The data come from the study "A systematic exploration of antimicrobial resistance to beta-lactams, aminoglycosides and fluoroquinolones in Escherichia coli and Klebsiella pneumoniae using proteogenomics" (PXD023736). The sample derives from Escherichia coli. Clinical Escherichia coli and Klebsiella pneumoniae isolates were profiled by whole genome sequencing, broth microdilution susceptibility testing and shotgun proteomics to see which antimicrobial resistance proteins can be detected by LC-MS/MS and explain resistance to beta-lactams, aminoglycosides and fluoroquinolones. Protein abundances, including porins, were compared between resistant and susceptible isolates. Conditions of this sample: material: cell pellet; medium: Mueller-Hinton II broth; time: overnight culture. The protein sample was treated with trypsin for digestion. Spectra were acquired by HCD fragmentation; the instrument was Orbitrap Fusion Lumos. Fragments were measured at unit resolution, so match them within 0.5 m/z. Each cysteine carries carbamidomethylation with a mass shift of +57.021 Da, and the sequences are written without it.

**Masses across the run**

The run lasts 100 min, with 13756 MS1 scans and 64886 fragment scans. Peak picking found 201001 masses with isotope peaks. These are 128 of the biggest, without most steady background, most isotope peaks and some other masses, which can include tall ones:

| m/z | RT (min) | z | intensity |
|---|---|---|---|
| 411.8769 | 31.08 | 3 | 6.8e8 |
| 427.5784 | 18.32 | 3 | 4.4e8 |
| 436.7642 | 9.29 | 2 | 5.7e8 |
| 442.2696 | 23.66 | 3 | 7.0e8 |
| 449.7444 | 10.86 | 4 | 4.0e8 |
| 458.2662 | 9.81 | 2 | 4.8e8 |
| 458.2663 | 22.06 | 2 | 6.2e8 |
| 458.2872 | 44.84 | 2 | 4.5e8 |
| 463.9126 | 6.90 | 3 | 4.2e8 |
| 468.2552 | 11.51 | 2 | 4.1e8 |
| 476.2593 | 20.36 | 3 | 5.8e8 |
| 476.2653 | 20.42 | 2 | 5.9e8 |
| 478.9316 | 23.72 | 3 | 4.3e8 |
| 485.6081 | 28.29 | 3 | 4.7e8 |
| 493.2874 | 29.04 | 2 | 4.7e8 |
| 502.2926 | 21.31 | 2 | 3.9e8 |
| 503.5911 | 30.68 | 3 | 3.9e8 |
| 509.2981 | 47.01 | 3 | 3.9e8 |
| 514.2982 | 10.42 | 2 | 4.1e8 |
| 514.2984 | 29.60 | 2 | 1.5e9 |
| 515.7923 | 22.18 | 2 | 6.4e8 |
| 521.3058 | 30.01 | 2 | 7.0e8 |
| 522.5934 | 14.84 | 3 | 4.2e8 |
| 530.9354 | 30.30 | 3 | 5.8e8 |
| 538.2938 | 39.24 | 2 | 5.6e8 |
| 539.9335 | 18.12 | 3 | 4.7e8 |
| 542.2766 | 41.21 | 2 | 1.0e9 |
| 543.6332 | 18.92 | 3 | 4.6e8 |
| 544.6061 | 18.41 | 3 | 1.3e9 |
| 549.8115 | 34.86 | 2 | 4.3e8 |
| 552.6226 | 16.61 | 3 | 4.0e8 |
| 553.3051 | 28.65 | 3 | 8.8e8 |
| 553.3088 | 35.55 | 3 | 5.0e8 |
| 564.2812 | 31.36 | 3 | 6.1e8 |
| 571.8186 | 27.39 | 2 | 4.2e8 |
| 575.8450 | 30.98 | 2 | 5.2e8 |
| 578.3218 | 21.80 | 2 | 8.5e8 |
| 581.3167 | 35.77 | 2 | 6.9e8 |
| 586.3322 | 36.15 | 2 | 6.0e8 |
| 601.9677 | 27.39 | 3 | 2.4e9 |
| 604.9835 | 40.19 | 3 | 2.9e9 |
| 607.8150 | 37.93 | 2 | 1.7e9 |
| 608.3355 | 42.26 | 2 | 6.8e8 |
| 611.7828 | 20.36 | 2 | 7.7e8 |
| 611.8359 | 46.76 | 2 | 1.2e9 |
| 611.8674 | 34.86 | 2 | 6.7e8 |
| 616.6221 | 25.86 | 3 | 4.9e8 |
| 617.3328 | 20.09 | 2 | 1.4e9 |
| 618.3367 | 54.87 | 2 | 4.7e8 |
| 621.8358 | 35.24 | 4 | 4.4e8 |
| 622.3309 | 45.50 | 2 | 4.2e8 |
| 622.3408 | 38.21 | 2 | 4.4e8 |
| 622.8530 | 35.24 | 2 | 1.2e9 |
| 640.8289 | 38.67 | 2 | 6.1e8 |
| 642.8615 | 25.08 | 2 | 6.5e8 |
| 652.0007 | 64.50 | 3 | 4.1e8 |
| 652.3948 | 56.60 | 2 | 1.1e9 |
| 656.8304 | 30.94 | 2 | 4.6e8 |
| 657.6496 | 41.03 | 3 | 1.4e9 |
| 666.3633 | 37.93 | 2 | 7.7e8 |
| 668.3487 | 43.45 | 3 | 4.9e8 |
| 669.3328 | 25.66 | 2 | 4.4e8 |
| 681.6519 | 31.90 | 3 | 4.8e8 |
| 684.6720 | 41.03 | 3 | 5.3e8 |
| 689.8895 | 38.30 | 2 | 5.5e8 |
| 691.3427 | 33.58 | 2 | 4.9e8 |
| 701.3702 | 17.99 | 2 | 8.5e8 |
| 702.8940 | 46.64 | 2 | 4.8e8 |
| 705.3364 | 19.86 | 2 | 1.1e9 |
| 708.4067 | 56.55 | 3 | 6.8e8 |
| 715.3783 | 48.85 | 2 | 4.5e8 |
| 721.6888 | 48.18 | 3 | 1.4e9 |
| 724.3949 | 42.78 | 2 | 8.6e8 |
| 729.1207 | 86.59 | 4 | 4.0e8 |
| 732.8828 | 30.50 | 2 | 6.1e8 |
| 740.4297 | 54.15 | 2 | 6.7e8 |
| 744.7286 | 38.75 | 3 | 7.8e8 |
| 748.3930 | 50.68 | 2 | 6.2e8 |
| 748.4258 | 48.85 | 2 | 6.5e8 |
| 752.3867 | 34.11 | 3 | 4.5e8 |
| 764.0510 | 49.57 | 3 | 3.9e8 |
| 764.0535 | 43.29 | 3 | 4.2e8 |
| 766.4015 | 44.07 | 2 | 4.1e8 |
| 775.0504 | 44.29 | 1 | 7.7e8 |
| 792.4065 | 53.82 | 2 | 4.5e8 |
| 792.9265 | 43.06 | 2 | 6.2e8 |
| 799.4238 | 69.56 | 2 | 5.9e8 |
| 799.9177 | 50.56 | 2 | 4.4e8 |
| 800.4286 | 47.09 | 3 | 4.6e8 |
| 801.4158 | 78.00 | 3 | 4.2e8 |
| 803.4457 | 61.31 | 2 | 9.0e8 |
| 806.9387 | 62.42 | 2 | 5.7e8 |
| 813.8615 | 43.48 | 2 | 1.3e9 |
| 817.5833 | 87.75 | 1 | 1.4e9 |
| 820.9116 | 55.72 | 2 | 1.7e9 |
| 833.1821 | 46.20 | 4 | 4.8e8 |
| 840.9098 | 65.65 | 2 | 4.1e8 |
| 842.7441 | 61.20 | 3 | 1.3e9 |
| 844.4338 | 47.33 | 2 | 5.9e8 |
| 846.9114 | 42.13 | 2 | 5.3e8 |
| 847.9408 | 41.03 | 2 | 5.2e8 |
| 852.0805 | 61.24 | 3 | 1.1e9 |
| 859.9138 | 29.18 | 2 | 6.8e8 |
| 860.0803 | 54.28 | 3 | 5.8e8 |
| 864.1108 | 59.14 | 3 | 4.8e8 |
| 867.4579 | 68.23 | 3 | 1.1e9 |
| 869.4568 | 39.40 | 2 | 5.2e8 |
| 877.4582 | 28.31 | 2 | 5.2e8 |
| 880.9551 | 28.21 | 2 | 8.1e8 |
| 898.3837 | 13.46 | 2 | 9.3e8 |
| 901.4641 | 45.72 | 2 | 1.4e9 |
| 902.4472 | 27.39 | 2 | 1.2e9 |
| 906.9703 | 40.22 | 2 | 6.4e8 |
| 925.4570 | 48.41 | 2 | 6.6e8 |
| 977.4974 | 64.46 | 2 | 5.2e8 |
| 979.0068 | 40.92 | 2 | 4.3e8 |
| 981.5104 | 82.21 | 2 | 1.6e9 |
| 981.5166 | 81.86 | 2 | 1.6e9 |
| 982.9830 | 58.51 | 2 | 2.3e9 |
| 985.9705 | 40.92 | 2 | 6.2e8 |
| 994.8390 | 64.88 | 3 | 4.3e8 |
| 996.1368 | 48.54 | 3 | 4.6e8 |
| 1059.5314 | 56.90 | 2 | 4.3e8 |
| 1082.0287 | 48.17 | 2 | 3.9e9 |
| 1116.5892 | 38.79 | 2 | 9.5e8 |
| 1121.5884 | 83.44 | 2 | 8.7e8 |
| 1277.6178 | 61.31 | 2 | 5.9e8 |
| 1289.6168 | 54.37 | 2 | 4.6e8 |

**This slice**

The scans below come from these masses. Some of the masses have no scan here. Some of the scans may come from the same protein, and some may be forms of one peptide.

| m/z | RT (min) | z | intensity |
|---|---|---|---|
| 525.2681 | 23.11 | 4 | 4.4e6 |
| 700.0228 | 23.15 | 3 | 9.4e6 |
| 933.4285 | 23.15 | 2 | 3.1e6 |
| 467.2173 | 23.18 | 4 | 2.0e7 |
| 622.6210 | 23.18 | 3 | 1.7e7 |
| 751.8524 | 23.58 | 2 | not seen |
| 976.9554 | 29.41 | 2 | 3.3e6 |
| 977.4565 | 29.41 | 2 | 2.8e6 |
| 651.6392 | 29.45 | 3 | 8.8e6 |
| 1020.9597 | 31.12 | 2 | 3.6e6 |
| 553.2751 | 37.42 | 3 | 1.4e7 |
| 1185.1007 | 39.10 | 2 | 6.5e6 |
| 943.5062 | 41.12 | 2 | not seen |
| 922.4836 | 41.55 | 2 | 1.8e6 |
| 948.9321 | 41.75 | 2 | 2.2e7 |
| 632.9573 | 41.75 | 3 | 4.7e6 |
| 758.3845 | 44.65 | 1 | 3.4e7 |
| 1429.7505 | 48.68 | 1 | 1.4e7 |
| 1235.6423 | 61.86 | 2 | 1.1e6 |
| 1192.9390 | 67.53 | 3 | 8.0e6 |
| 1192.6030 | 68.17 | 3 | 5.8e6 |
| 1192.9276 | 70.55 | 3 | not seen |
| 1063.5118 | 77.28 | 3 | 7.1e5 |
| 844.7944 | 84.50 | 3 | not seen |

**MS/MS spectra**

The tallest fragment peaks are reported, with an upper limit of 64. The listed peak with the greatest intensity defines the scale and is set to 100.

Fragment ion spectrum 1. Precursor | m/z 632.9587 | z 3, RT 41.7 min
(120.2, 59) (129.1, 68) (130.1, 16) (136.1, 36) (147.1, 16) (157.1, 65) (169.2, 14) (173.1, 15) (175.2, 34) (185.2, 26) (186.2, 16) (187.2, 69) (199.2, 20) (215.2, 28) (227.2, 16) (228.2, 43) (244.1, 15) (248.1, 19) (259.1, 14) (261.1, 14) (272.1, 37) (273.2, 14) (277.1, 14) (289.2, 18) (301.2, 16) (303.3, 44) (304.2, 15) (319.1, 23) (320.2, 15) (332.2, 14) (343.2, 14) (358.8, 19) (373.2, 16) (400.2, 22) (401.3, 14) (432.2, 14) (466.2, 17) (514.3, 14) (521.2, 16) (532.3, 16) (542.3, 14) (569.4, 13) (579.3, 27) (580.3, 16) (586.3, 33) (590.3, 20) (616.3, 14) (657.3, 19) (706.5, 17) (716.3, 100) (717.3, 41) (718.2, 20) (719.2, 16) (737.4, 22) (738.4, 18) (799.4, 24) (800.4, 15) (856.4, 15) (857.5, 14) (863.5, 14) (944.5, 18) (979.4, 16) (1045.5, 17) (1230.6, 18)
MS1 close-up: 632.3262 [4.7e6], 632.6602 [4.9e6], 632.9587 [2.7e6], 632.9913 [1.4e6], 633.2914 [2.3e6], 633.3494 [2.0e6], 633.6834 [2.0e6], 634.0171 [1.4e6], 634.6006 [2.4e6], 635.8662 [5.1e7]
Fragment ions: y1 = 175.2; y2 = 289.2; y4 = 532.3; y6 = 716.3; y6 2+ = 358.8; y7 = 863.5; y7 2+ = 432.2; b2 = 248.1; b3 = 319.1; b4 = 466.2; b5 = 579.3; y1-H2O = 157.1; y2-NH3 = 272.1; y3-H2O = 400.2; y8-H2O = 944.5; F immonium = 120.2; y6 M+1 = 717.3
Matches:
1) SCAFLIADGVM[Oxidation]PSNENR | 99%

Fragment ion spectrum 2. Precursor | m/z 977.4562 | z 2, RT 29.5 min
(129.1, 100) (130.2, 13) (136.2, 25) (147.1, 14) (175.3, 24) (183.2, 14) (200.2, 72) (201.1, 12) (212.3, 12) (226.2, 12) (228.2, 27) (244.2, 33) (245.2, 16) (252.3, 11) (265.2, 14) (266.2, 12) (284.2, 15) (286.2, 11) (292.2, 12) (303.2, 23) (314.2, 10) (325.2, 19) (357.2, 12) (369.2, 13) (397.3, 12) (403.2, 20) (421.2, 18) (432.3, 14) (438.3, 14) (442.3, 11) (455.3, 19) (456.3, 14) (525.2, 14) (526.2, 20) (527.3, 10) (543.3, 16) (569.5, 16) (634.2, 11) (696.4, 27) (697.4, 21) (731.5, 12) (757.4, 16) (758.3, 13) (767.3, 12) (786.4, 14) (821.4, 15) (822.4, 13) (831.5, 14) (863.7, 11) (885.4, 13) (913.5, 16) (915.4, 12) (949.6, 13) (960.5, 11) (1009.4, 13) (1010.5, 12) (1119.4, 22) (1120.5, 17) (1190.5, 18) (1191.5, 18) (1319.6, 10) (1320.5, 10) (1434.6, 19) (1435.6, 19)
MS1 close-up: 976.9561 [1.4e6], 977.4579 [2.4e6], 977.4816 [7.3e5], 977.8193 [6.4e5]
Fragment ions: y1 = 175.3; y2 = 303.2; y3 = 432.3; y15 2+ = 863.7; b2 = 228.2; b4 = 455.3; y2-NH3 = 286.2; b4-NH3 = 438.3; a2 = 200.2
Matches:
1) NIKVDEAGFEAAM[Oxidation]EEQR via the M+1 peak | 55%

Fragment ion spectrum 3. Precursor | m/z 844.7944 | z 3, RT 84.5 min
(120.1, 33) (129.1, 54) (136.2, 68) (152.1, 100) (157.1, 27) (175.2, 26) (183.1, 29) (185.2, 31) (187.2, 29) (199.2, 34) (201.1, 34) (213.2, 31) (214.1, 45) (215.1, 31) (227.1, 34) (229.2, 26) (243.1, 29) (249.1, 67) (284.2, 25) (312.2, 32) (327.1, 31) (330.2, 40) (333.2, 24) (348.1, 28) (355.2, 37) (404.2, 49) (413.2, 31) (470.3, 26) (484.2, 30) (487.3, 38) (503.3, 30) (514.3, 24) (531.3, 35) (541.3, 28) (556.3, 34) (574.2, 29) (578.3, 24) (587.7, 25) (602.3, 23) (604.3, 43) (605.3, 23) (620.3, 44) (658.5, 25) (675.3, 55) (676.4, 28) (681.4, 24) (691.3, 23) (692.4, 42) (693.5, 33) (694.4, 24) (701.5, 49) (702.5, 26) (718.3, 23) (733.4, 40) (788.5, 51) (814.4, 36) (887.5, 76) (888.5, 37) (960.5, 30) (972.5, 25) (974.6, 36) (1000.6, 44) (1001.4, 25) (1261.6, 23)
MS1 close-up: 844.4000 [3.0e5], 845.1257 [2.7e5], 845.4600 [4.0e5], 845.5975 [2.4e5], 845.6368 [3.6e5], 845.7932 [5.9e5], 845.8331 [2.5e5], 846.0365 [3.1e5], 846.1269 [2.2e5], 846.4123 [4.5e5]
Fragment ions: y3 = 333.2; y4 = 404.2; y5 = 503.3; y6 = 604.3; y7 = 675.3; y8 = 788.5; y9 = 887.5; y10 = 1000.6; b2 = 249.1; b3 = 348.1; b5 = 578.3; b6 = 691.3; b9 2+ = 531.3; b10 2+ = 587.7; y1-H2O = 129.1; y2-NH3 = 187.2; b3-H2O = 330.2; y6 M+1 = 605.3; y7 M+1 = 676.4; y9 M+1 = 888.5; y10 M+1 = 1001.4
Matches:
1) TM[Oxidation]VDDLKNQLGSTIIVLATVAEGK | 99%

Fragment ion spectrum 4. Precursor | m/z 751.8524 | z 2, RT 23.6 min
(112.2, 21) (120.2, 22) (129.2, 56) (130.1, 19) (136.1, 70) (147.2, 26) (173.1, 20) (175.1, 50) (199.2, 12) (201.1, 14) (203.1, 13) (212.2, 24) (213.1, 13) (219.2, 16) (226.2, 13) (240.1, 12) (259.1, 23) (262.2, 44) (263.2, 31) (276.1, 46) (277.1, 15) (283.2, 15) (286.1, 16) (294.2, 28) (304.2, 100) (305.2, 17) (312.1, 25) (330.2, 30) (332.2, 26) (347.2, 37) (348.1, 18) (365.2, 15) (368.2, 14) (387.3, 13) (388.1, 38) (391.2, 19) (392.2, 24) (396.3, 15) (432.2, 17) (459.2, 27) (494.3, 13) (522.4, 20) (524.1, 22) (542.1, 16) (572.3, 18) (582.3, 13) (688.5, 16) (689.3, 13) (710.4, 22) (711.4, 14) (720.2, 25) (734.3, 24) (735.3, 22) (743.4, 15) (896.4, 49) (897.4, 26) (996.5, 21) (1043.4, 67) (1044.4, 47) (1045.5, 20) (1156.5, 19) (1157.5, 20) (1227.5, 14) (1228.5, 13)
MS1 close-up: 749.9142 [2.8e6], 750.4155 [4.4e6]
Fragment ions: y1 = 175.1; y2 = 304.2; y4 = 582.3; y5 = 710.4; y7 = 896.4; y8 = 1043.4; y8 2+ = 522.4; y9 = 1156.5; y10 = 1227.5; b2 = 129.2; b3 = 276.1; b4 = 347.2; y2-H2O = 286.1; a5 = 432.2; F immonium = 120.2; Y immonium = 136.1; y7 M+1 = 897.4; y8 M+1 = 1044.4; y10 M+1 = 1228.5
Matches:
1) GAM[Oxidation]ALFGEKYDER | 99%

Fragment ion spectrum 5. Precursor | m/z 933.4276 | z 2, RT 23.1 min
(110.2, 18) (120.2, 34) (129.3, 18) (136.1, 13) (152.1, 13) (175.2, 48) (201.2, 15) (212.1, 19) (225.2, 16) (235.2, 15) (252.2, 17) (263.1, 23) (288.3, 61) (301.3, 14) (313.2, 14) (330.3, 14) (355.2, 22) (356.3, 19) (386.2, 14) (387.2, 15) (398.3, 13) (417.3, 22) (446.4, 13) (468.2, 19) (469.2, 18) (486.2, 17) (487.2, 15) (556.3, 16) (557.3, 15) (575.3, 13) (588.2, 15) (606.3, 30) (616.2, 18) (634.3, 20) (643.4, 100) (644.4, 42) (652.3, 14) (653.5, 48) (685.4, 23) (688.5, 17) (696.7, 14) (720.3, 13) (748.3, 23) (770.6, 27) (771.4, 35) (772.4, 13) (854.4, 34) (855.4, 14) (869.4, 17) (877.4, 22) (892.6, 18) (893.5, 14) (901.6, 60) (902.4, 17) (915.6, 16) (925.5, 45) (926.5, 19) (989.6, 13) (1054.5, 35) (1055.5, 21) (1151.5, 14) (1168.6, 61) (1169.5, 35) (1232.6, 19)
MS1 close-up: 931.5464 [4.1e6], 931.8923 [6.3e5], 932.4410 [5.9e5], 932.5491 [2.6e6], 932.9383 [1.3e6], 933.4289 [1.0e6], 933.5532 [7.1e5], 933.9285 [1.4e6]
Fragment ions: y1 = 175.2; y2 = 288.3; y3 = 417.3; y5 = 643.4; y6 = 771.4; y8 = 989.6; y10 = 1232.6; y11 2+ = 685.4; b2 = 263.1; b5 = 634.3; b6 = 748.3; b7 = 877.4; b5-H2O = 616.2; a2 = 235.2; a5 = 606.3; a6 = 720.3; H immonium = 110.2; y5 M+1 = 644.4; y6 M+1 = 772.4
Matches:
1) FDFSHNEAM[Oxidation]KPEEIR | 99%

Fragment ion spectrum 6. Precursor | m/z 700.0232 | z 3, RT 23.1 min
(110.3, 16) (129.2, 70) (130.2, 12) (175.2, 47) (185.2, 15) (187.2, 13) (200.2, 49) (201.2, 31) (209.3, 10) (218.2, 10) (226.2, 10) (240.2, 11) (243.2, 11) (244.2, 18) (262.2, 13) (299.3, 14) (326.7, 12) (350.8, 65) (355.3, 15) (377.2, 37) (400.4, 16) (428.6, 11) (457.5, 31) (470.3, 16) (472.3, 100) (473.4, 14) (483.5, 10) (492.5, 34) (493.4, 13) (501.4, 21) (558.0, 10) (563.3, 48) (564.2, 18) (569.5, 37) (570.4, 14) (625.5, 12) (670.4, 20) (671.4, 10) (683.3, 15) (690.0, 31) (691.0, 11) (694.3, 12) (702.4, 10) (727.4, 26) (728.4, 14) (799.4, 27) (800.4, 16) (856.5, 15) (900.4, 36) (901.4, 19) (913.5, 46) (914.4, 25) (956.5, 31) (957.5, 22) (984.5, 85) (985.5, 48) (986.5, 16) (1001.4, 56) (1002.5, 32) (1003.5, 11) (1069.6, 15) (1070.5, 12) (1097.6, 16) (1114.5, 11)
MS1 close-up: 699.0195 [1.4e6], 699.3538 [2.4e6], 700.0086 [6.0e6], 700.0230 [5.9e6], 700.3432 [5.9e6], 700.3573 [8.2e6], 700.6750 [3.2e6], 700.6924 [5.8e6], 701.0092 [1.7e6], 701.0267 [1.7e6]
Fragment ions: y1 = 175.2; y3 = 377.2; y5 = 563.3; y6 2+ = 350.8; y7 = 799.4; y7 2+ = 400.4; y8 = 900.4; y9 = 1001.4; y9 2+ = 501.4; y10 = 1114.5; y10 2+ = 558.0; b3 2+ = 200.2; b4 = 470.3; b5 = 569.5; b6 = 670.4; b7 = 727.4; b8 = 856.5; b9 = 913.5; b9 2+ = 457.5; b11 = 1097.6; y6-NH3 = 683.3; a1 = 129.2; b10 or y9-NH3 = 984.5; precursor-H2O 3+ = 694.3; y5 M+1 = 564.2; b5 M+1 = 570.4; b6 M+1 = 671.4; b7 M+1 = 728.4; y7 M+1 = 800.4; y8 M+1 = 901.4; b9 M+1 = 914.4; y9 M+1 = 1002.5
Matches:
1) RIEAVTGEGAITTVHADSDR | 99%

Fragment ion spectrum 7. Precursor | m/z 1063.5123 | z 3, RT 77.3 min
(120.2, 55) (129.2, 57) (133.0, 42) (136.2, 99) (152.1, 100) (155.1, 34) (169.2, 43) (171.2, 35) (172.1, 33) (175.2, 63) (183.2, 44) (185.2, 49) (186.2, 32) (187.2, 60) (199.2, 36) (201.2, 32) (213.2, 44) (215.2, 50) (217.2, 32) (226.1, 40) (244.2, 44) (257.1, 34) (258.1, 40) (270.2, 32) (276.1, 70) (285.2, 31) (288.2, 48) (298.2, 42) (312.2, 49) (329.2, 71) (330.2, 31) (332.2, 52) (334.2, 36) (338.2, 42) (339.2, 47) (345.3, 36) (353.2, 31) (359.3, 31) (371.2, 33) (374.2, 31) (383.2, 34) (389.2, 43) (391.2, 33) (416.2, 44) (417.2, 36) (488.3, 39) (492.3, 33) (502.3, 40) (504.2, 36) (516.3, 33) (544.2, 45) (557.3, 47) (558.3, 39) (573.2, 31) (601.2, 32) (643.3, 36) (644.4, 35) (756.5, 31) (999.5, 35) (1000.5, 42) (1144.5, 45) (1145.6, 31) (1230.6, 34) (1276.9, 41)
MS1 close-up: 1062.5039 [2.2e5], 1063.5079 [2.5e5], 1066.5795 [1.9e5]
Fragment ions: none made
Matches: unassigned

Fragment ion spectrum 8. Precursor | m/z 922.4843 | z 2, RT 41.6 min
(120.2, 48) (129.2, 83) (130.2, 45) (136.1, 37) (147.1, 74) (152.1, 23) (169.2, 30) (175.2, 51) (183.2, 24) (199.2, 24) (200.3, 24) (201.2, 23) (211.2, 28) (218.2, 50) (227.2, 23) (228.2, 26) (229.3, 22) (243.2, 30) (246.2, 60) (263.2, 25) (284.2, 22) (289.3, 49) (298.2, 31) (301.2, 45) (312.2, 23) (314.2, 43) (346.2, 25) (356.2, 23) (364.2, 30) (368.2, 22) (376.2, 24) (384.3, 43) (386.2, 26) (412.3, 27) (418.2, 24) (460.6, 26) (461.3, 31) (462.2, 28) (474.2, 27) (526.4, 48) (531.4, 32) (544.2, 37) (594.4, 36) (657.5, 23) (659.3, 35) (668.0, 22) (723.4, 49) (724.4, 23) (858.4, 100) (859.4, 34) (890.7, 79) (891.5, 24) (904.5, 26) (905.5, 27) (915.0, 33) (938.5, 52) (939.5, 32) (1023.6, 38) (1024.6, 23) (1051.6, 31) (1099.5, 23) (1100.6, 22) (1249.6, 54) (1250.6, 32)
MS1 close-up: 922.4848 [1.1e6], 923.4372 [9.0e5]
Fragment ions: y1 = 147.1; y2 = 218.2; y3 = 289.3; y4 = 418.2; y5 = 531.4; y11 = 1250.6; b3 = 384.3; b5 = 594.4; b6 = 723.4; b8 = 938.5; b9 = 1051.6; b9 2+ = 526.4; b11 2+ = 657.5; y2-H2O = 200.3; a1 = 129.2; a2 = 243.2; a3 = 356.2; b6 M+1 = 724.4; b8 M+1 = 939.5
Matches:
1) RNLPIETNIM[Oxidation]DLEAAK | 99%

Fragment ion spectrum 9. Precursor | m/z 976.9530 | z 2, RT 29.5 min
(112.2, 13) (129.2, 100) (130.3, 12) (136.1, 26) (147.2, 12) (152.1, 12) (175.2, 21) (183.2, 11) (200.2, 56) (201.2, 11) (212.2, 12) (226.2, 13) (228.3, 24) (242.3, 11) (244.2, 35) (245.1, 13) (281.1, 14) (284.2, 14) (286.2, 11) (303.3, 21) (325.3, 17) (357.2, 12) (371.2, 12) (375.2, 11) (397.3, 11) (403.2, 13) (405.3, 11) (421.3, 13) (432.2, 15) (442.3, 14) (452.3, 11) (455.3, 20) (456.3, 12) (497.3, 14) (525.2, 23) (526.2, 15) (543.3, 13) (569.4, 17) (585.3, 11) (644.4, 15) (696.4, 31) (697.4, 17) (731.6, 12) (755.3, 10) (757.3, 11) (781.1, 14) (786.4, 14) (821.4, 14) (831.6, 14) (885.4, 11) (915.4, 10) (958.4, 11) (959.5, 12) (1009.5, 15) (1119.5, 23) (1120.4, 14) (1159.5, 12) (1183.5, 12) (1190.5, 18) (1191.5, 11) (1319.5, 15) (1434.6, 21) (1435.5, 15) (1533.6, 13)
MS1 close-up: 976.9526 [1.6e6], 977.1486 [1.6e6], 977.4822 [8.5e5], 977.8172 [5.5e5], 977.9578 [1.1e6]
Fragment ions: y1 = 175.2; y2 = 303.3; y3 = 432.2; y10 = 1183.5; b2 = 228.3; b4 = 455.3; y2-NH3 = 286.2; y4-H2O = 543.3; a2 = 200.2
Matches:
1) NIKVDEAGFEAAM[Oxidation]EEQR | 90%

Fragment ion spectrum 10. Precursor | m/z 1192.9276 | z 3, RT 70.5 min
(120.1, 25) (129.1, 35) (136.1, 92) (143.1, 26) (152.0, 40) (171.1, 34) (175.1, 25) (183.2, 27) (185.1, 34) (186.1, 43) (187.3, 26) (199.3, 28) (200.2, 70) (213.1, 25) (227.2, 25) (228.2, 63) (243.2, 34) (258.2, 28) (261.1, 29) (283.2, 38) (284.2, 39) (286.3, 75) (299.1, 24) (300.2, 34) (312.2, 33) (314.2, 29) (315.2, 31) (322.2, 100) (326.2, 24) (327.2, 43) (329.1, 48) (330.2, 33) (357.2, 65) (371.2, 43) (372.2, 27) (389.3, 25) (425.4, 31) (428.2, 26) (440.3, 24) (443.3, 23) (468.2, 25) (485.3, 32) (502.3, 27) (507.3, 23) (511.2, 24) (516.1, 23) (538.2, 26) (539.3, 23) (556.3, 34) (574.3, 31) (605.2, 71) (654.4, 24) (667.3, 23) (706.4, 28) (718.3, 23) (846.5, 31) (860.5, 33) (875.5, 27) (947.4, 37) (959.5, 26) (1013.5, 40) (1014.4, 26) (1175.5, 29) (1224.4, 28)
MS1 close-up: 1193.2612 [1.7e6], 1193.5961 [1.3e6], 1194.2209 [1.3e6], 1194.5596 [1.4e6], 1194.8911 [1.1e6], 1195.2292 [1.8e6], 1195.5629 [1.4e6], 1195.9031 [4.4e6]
Fragment ions: y3 = 389.3; y5 = 574.3; y12 = 1175.5; y24 3+ = 846.5; b2 = 171.1; b3 = 286.3; b4 = 357.2; y1-H2O = 129.1; y4-H2O = 428.2; a2 = 143.1; a3 = 258.2; F immonium = 120.1; Y immonium = 136.1
Matches:
1) AVDAINAGQEAVVVLDQTPFYAESGGQ[Deamidated]VGDKGELK | 25%

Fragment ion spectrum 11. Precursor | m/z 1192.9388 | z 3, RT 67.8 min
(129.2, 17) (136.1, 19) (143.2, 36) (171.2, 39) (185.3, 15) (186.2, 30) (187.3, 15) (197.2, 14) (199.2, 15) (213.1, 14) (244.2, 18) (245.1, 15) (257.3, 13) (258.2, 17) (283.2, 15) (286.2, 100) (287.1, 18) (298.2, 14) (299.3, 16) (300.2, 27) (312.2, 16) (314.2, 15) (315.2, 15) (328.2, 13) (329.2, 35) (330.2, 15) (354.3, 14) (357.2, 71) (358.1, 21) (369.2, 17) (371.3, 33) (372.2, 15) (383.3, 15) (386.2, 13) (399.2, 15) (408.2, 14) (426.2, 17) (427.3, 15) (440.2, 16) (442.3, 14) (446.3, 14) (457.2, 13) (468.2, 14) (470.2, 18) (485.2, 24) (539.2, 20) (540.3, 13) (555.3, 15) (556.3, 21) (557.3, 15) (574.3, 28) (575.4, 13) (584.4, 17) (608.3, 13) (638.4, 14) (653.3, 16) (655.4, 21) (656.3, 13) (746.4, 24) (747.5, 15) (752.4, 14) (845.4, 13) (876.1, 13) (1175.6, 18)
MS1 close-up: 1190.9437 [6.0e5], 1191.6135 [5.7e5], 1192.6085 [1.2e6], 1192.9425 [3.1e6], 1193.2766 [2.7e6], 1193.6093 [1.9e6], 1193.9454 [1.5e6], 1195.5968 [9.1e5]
Fragment ions: y4 = 446.3; y5 = 574.3; y7 = 746.4; y8 = 845.4; b2 = 171.2; b3 = 286.2; b4 = 357.2; b5 = 470.2; b6 = 584.4; b7 = 655.4; y1-H2O = 129.2; y3-H2O = 371.3; b7-NH3 = 638.4; a2 = 143.2; a3 = 258.2; a4 = 329.2; a5 = 442.3; a6 or y5-H2O = 556.3; Y immonium = 136.1; b4 M+1 = 358.1; y5 M+1 = 575.4
Matches:
1) AVDAINAGQEAVVVLDQTPFYAESGGQVGDKGELK via the M+1 peak | 75%
2) AVDAINAGQEAVVVLDQTPFYAESGGQ[Deamidated]VGDKGELK | 10%
Either deamidation, or the instrument picked a heavier isotope.

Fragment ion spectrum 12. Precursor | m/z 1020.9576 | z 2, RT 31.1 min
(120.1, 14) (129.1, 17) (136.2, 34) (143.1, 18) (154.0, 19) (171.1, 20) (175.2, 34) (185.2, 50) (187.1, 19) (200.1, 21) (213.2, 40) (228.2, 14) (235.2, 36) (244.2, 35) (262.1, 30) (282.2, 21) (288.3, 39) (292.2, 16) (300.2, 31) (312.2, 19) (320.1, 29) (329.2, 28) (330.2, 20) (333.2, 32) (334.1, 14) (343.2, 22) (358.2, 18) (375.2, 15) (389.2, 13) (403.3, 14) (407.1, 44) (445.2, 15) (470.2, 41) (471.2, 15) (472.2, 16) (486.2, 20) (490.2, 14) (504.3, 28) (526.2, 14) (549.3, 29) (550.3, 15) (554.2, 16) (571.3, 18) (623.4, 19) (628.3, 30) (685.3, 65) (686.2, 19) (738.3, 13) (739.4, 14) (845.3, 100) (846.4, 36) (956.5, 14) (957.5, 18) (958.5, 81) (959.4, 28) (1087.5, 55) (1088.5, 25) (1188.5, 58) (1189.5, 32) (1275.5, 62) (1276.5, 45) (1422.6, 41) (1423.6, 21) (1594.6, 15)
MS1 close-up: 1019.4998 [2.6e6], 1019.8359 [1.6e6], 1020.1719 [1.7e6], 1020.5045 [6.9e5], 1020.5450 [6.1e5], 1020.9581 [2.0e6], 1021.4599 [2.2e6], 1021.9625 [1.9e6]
Fragment ions: y1 = 175.2; y2 = 262.1; y3 = 333.2; y4 = 470.2; y5 = 571.3; y6 = 628.3; y7 = 685.3; y8 = 845.3; y9 = 958.5; y10 = 1087.5; y11 = 1188.5; y12 = 1275.5; y13 = 1422.6; y15 = 1594.6; b2 = 213.2; b3 = 300.2; b5 = 504.3; y5-NH3 = 554.2; b3-H2O = 282.2; b5-H2O = 486.2; a2 = 185.2; a7 = 738.3; F immonium = 120.1; y4 M+1 = 471.2; y7 M+1 = 686.2; y8 M+1 = 846.4; y9 M+1 = 959.4; y10 M+1 = 1088.5; y11 M+1 = 1189.5; y12 M+1 = 1276.5; y13 M+1 = 1423.6
Matches:
1) VLSM[Oxidation]GDFSTELCGGTHASR | 99%

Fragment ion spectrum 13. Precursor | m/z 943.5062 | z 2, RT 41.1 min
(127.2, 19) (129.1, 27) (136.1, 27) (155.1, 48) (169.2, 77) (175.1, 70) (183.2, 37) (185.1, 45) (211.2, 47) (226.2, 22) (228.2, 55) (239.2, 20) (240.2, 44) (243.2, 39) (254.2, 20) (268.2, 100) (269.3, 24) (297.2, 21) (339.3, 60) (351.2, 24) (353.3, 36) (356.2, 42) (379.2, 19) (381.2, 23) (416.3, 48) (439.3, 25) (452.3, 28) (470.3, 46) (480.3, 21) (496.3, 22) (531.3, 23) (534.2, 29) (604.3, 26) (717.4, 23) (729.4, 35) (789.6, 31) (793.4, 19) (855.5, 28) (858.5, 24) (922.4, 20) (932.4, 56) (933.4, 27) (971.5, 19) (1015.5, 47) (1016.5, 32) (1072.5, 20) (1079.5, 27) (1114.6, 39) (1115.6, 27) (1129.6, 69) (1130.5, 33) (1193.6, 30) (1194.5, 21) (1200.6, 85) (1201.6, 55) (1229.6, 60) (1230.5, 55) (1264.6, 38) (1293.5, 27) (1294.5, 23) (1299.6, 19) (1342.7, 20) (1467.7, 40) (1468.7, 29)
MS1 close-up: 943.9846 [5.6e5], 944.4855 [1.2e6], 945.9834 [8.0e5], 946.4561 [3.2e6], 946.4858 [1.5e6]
Fragment ions: y1 = 175.1; y3 = 416.3; y4 = 531.3; y6 = 717.4; y9 = 932.4; y10 = 1079.5; y12 = 1293.5; b5 = 480.3; y8-NH3 = 858.5; b8-H2O = 789.6; a2 = 185.1; a4 = 339.3; a5 = 452.3; y9 M+1 = 933.4; y12 M+1 = 1294.5
Matches:
1) LVGPLIDVM[Oxidation]GSAGEDLKR | 90%

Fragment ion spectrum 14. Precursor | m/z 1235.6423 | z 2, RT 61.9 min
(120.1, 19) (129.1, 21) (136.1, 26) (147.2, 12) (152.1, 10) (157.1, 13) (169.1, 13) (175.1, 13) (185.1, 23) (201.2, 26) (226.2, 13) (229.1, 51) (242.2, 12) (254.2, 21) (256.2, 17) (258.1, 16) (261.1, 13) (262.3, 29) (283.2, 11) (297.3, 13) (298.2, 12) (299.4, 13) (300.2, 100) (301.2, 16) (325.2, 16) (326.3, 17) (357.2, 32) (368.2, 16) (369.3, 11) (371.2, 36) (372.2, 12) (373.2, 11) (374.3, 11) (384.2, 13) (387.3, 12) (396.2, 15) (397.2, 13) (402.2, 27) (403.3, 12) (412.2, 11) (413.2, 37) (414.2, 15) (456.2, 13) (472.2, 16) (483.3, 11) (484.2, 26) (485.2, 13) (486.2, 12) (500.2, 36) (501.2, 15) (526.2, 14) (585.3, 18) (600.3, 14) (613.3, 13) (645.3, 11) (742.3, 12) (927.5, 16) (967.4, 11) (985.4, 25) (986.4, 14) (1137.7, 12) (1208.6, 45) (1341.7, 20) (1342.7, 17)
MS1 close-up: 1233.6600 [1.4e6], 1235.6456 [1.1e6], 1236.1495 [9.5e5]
Fragment ions: y1 = 147.2; y3 = 357.2; y4 = 472.2; y5 = 600.3; y11 = 1341.7; b2 = 229.1; b3 = 300.2; b4 = 413.2; b5 = 484.2; y1-H2O = 129.1; y2-H2O = 242.2; b13-H2O = 1208.6; a2 = 201.2; a5 = 456.2; Y immonium = 136.1; y11 M+1 = 1342.7
Matches:
1) DLALAYSPGVAAPCLEIEKDPLK | 90%

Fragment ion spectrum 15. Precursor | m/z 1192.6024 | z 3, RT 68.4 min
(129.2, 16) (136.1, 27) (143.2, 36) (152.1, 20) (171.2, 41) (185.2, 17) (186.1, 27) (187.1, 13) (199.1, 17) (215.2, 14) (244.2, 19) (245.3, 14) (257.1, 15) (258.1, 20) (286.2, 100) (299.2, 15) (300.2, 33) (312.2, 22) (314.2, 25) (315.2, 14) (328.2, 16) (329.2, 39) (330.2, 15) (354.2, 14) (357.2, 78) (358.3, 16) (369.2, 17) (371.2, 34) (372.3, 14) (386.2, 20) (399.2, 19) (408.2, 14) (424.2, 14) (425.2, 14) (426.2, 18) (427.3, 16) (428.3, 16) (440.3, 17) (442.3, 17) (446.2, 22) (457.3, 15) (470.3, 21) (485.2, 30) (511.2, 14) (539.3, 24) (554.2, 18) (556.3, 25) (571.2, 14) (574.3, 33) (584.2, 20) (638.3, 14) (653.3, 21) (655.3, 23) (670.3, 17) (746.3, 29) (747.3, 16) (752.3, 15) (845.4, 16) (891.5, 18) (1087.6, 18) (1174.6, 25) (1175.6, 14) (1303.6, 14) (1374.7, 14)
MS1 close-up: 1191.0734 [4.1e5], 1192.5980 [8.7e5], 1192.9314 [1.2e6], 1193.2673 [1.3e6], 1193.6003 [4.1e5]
Fragment ions: y4 = 446.2; y5 = 574.3; y7 = 746.3; y8 = 845.4; y11 = 1087.6; y12 = 1174.6; y13 = 1303.6; y14 = 1374.7; y17 2+ = 891.5; b2 = 171.2; b3 = 286.2; b4 = 357.2; b5 = 470.3; b6 = 584.2; b7 = 655.3; y3-H2O = 371.2; y4-H2O = 428.3; b7-NH3 = 638.3; a2 = 143.2; a3 = 258.1; a4 = 329.2; a5 = 442.3; a6 or y5-H2O = 556.3; Y immonium = 136.1; b4 M+1 = 358.3; y7 M+1 = 747.3; y12 M+1 = 1175.6
Matches:
1) AVDAINAGQEAVVVLDQTPFYAESGGQVGDKGELK | 90%

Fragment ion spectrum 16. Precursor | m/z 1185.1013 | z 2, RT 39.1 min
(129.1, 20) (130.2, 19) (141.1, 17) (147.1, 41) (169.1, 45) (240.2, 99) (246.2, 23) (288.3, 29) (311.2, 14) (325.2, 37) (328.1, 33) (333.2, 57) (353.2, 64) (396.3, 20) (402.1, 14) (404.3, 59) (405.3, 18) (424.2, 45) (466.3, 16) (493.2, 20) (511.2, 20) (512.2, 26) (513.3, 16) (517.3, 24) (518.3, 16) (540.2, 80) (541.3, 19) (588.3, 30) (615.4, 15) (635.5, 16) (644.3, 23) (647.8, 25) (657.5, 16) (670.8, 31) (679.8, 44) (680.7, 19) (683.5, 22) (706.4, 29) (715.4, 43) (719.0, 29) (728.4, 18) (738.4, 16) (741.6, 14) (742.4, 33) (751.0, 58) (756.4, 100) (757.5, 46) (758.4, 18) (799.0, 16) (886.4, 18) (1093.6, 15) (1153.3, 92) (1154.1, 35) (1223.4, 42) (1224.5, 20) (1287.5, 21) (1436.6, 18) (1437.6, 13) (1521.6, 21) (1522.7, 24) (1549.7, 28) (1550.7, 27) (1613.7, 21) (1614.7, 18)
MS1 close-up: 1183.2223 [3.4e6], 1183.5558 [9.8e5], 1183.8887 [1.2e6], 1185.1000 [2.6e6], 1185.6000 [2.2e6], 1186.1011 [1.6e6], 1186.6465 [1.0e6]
Fragment ions: y1 = 147.1; y2 = 246.2; y3 = 333.2; y4 = 404.3; y5 = 517.3; y6 = 588.3; y8 = 756.4; y17 2+ = 742.4; b4 = 328.1; b6 = 540.2; b9 = 886.4; b14 = 1287.5; b14 2+ = 644.3; b15 2+ = 679.8; b16 2+ = 715.4; b17 2+ = 751.0; b18 = 1613.7; y1-H2O = 129.1; y8-H2O = 738.4; b4-NH3 = 311.2; a6 = 512.2; y4 M+1 = 405.3; b6 M+1 = 541.3; y8 M+1 = 757.5; b18 M+1 = 1614.7
Matches:
1) GGGRPDM[Oxidation]AQAGGTDAAALPAALASVK | 99%

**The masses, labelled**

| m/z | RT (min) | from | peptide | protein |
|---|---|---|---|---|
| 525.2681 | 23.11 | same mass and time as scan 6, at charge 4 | RIEAVTGEGAITTVHADSDR | alaS |
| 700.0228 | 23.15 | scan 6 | RIEAVTGEGAITTVHADSDR | alaS |
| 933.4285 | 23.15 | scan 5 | FDFSHNEAM[Oxidation]KPEEIR | alaS |
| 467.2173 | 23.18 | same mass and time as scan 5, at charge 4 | FDFSHNEAM[Oxidation]KPEEIR | alaS |
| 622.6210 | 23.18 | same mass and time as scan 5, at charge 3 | FDFSHNEAM[Oxidation]KPEEIR | alaS |
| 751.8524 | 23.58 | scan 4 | GAM[Oxidation]ALFGEKYDER | alaS |
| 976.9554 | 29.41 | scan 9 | NIKVDEAGFEAAM[Oxidation]EEQR | alaS |
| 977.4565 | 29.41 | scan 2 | NIKVDEAGFEAAM[Oxidation]EEQR via the M+1 peak (uncertain) | alaS, if the peptide is right |
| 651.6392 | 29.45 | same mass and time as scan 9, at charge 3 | NIKVDEAGFEAAM[Oxidation]EEQR | alaS |
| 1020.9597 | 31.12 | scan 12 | VLSM[Oxidation]GDFSTELCGGTHASR | alaS |
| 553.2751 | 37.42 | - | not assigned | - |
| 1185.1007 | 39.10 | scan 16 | GGGRPDM[Oxidation]AQAGGTDAAALPAALASVK | alaS |
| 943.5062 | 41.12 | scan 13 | LVGPLIDVM[Oxidation]GSAGEDLKR | alaS |
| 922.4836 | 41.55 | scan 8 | RNLPIETNIM[Oxidation]DLEAAK | alaS |
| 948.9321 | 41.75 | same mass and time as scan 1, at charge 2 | SCAFLIADGVM[Oxidation]PSNENR | alaS |
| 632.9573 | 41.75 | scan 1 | SCAFLIADGVM[Oxidation]PSNENR | alaS |
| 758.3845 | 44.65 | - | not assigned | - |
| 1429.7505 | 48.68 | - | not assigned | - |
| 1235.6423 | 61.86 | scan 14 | DLALAYSPGVAAPCLEIEKDPLK | maeB |
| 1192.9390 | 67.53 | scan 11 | AVDAINAGQEAVVVLDQTPFYAESGGQVGDKGELK via the M+1 peak (uncertain) | alaS |
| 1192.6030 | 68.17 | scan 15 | AVDAINAGQEAVVVLDQTPFYAESGGQVGDKGELK | alaS |
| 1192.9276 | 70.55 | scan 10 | AVDAINAGQEAVVVLDQTPFYAESGGQ[Deamidated]VGDKGELK (only a guess) | alaS, if the peptide is right |
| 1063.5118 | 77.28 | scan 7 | not assigned | - |
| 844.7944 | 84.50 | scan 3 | TM[Oxidation]VDDLKNQLGSTIIVLATVAEGK | alaS |

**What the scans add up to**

- Scans 1, 3, 4, 5, 6, 8, 9, 11, 12, 13, 15 and 16: 11 peptides of Alanine--tRNA ligase (alaS, Q8X3W8). These scans cover residues 290-306, 334-351, 417-433, 479-513, 596-610, 622-637, 640-652, 655-673, 694-713, 788-811 and 843-868 of its 876 residues. Scans 2 and 10 may belong here too.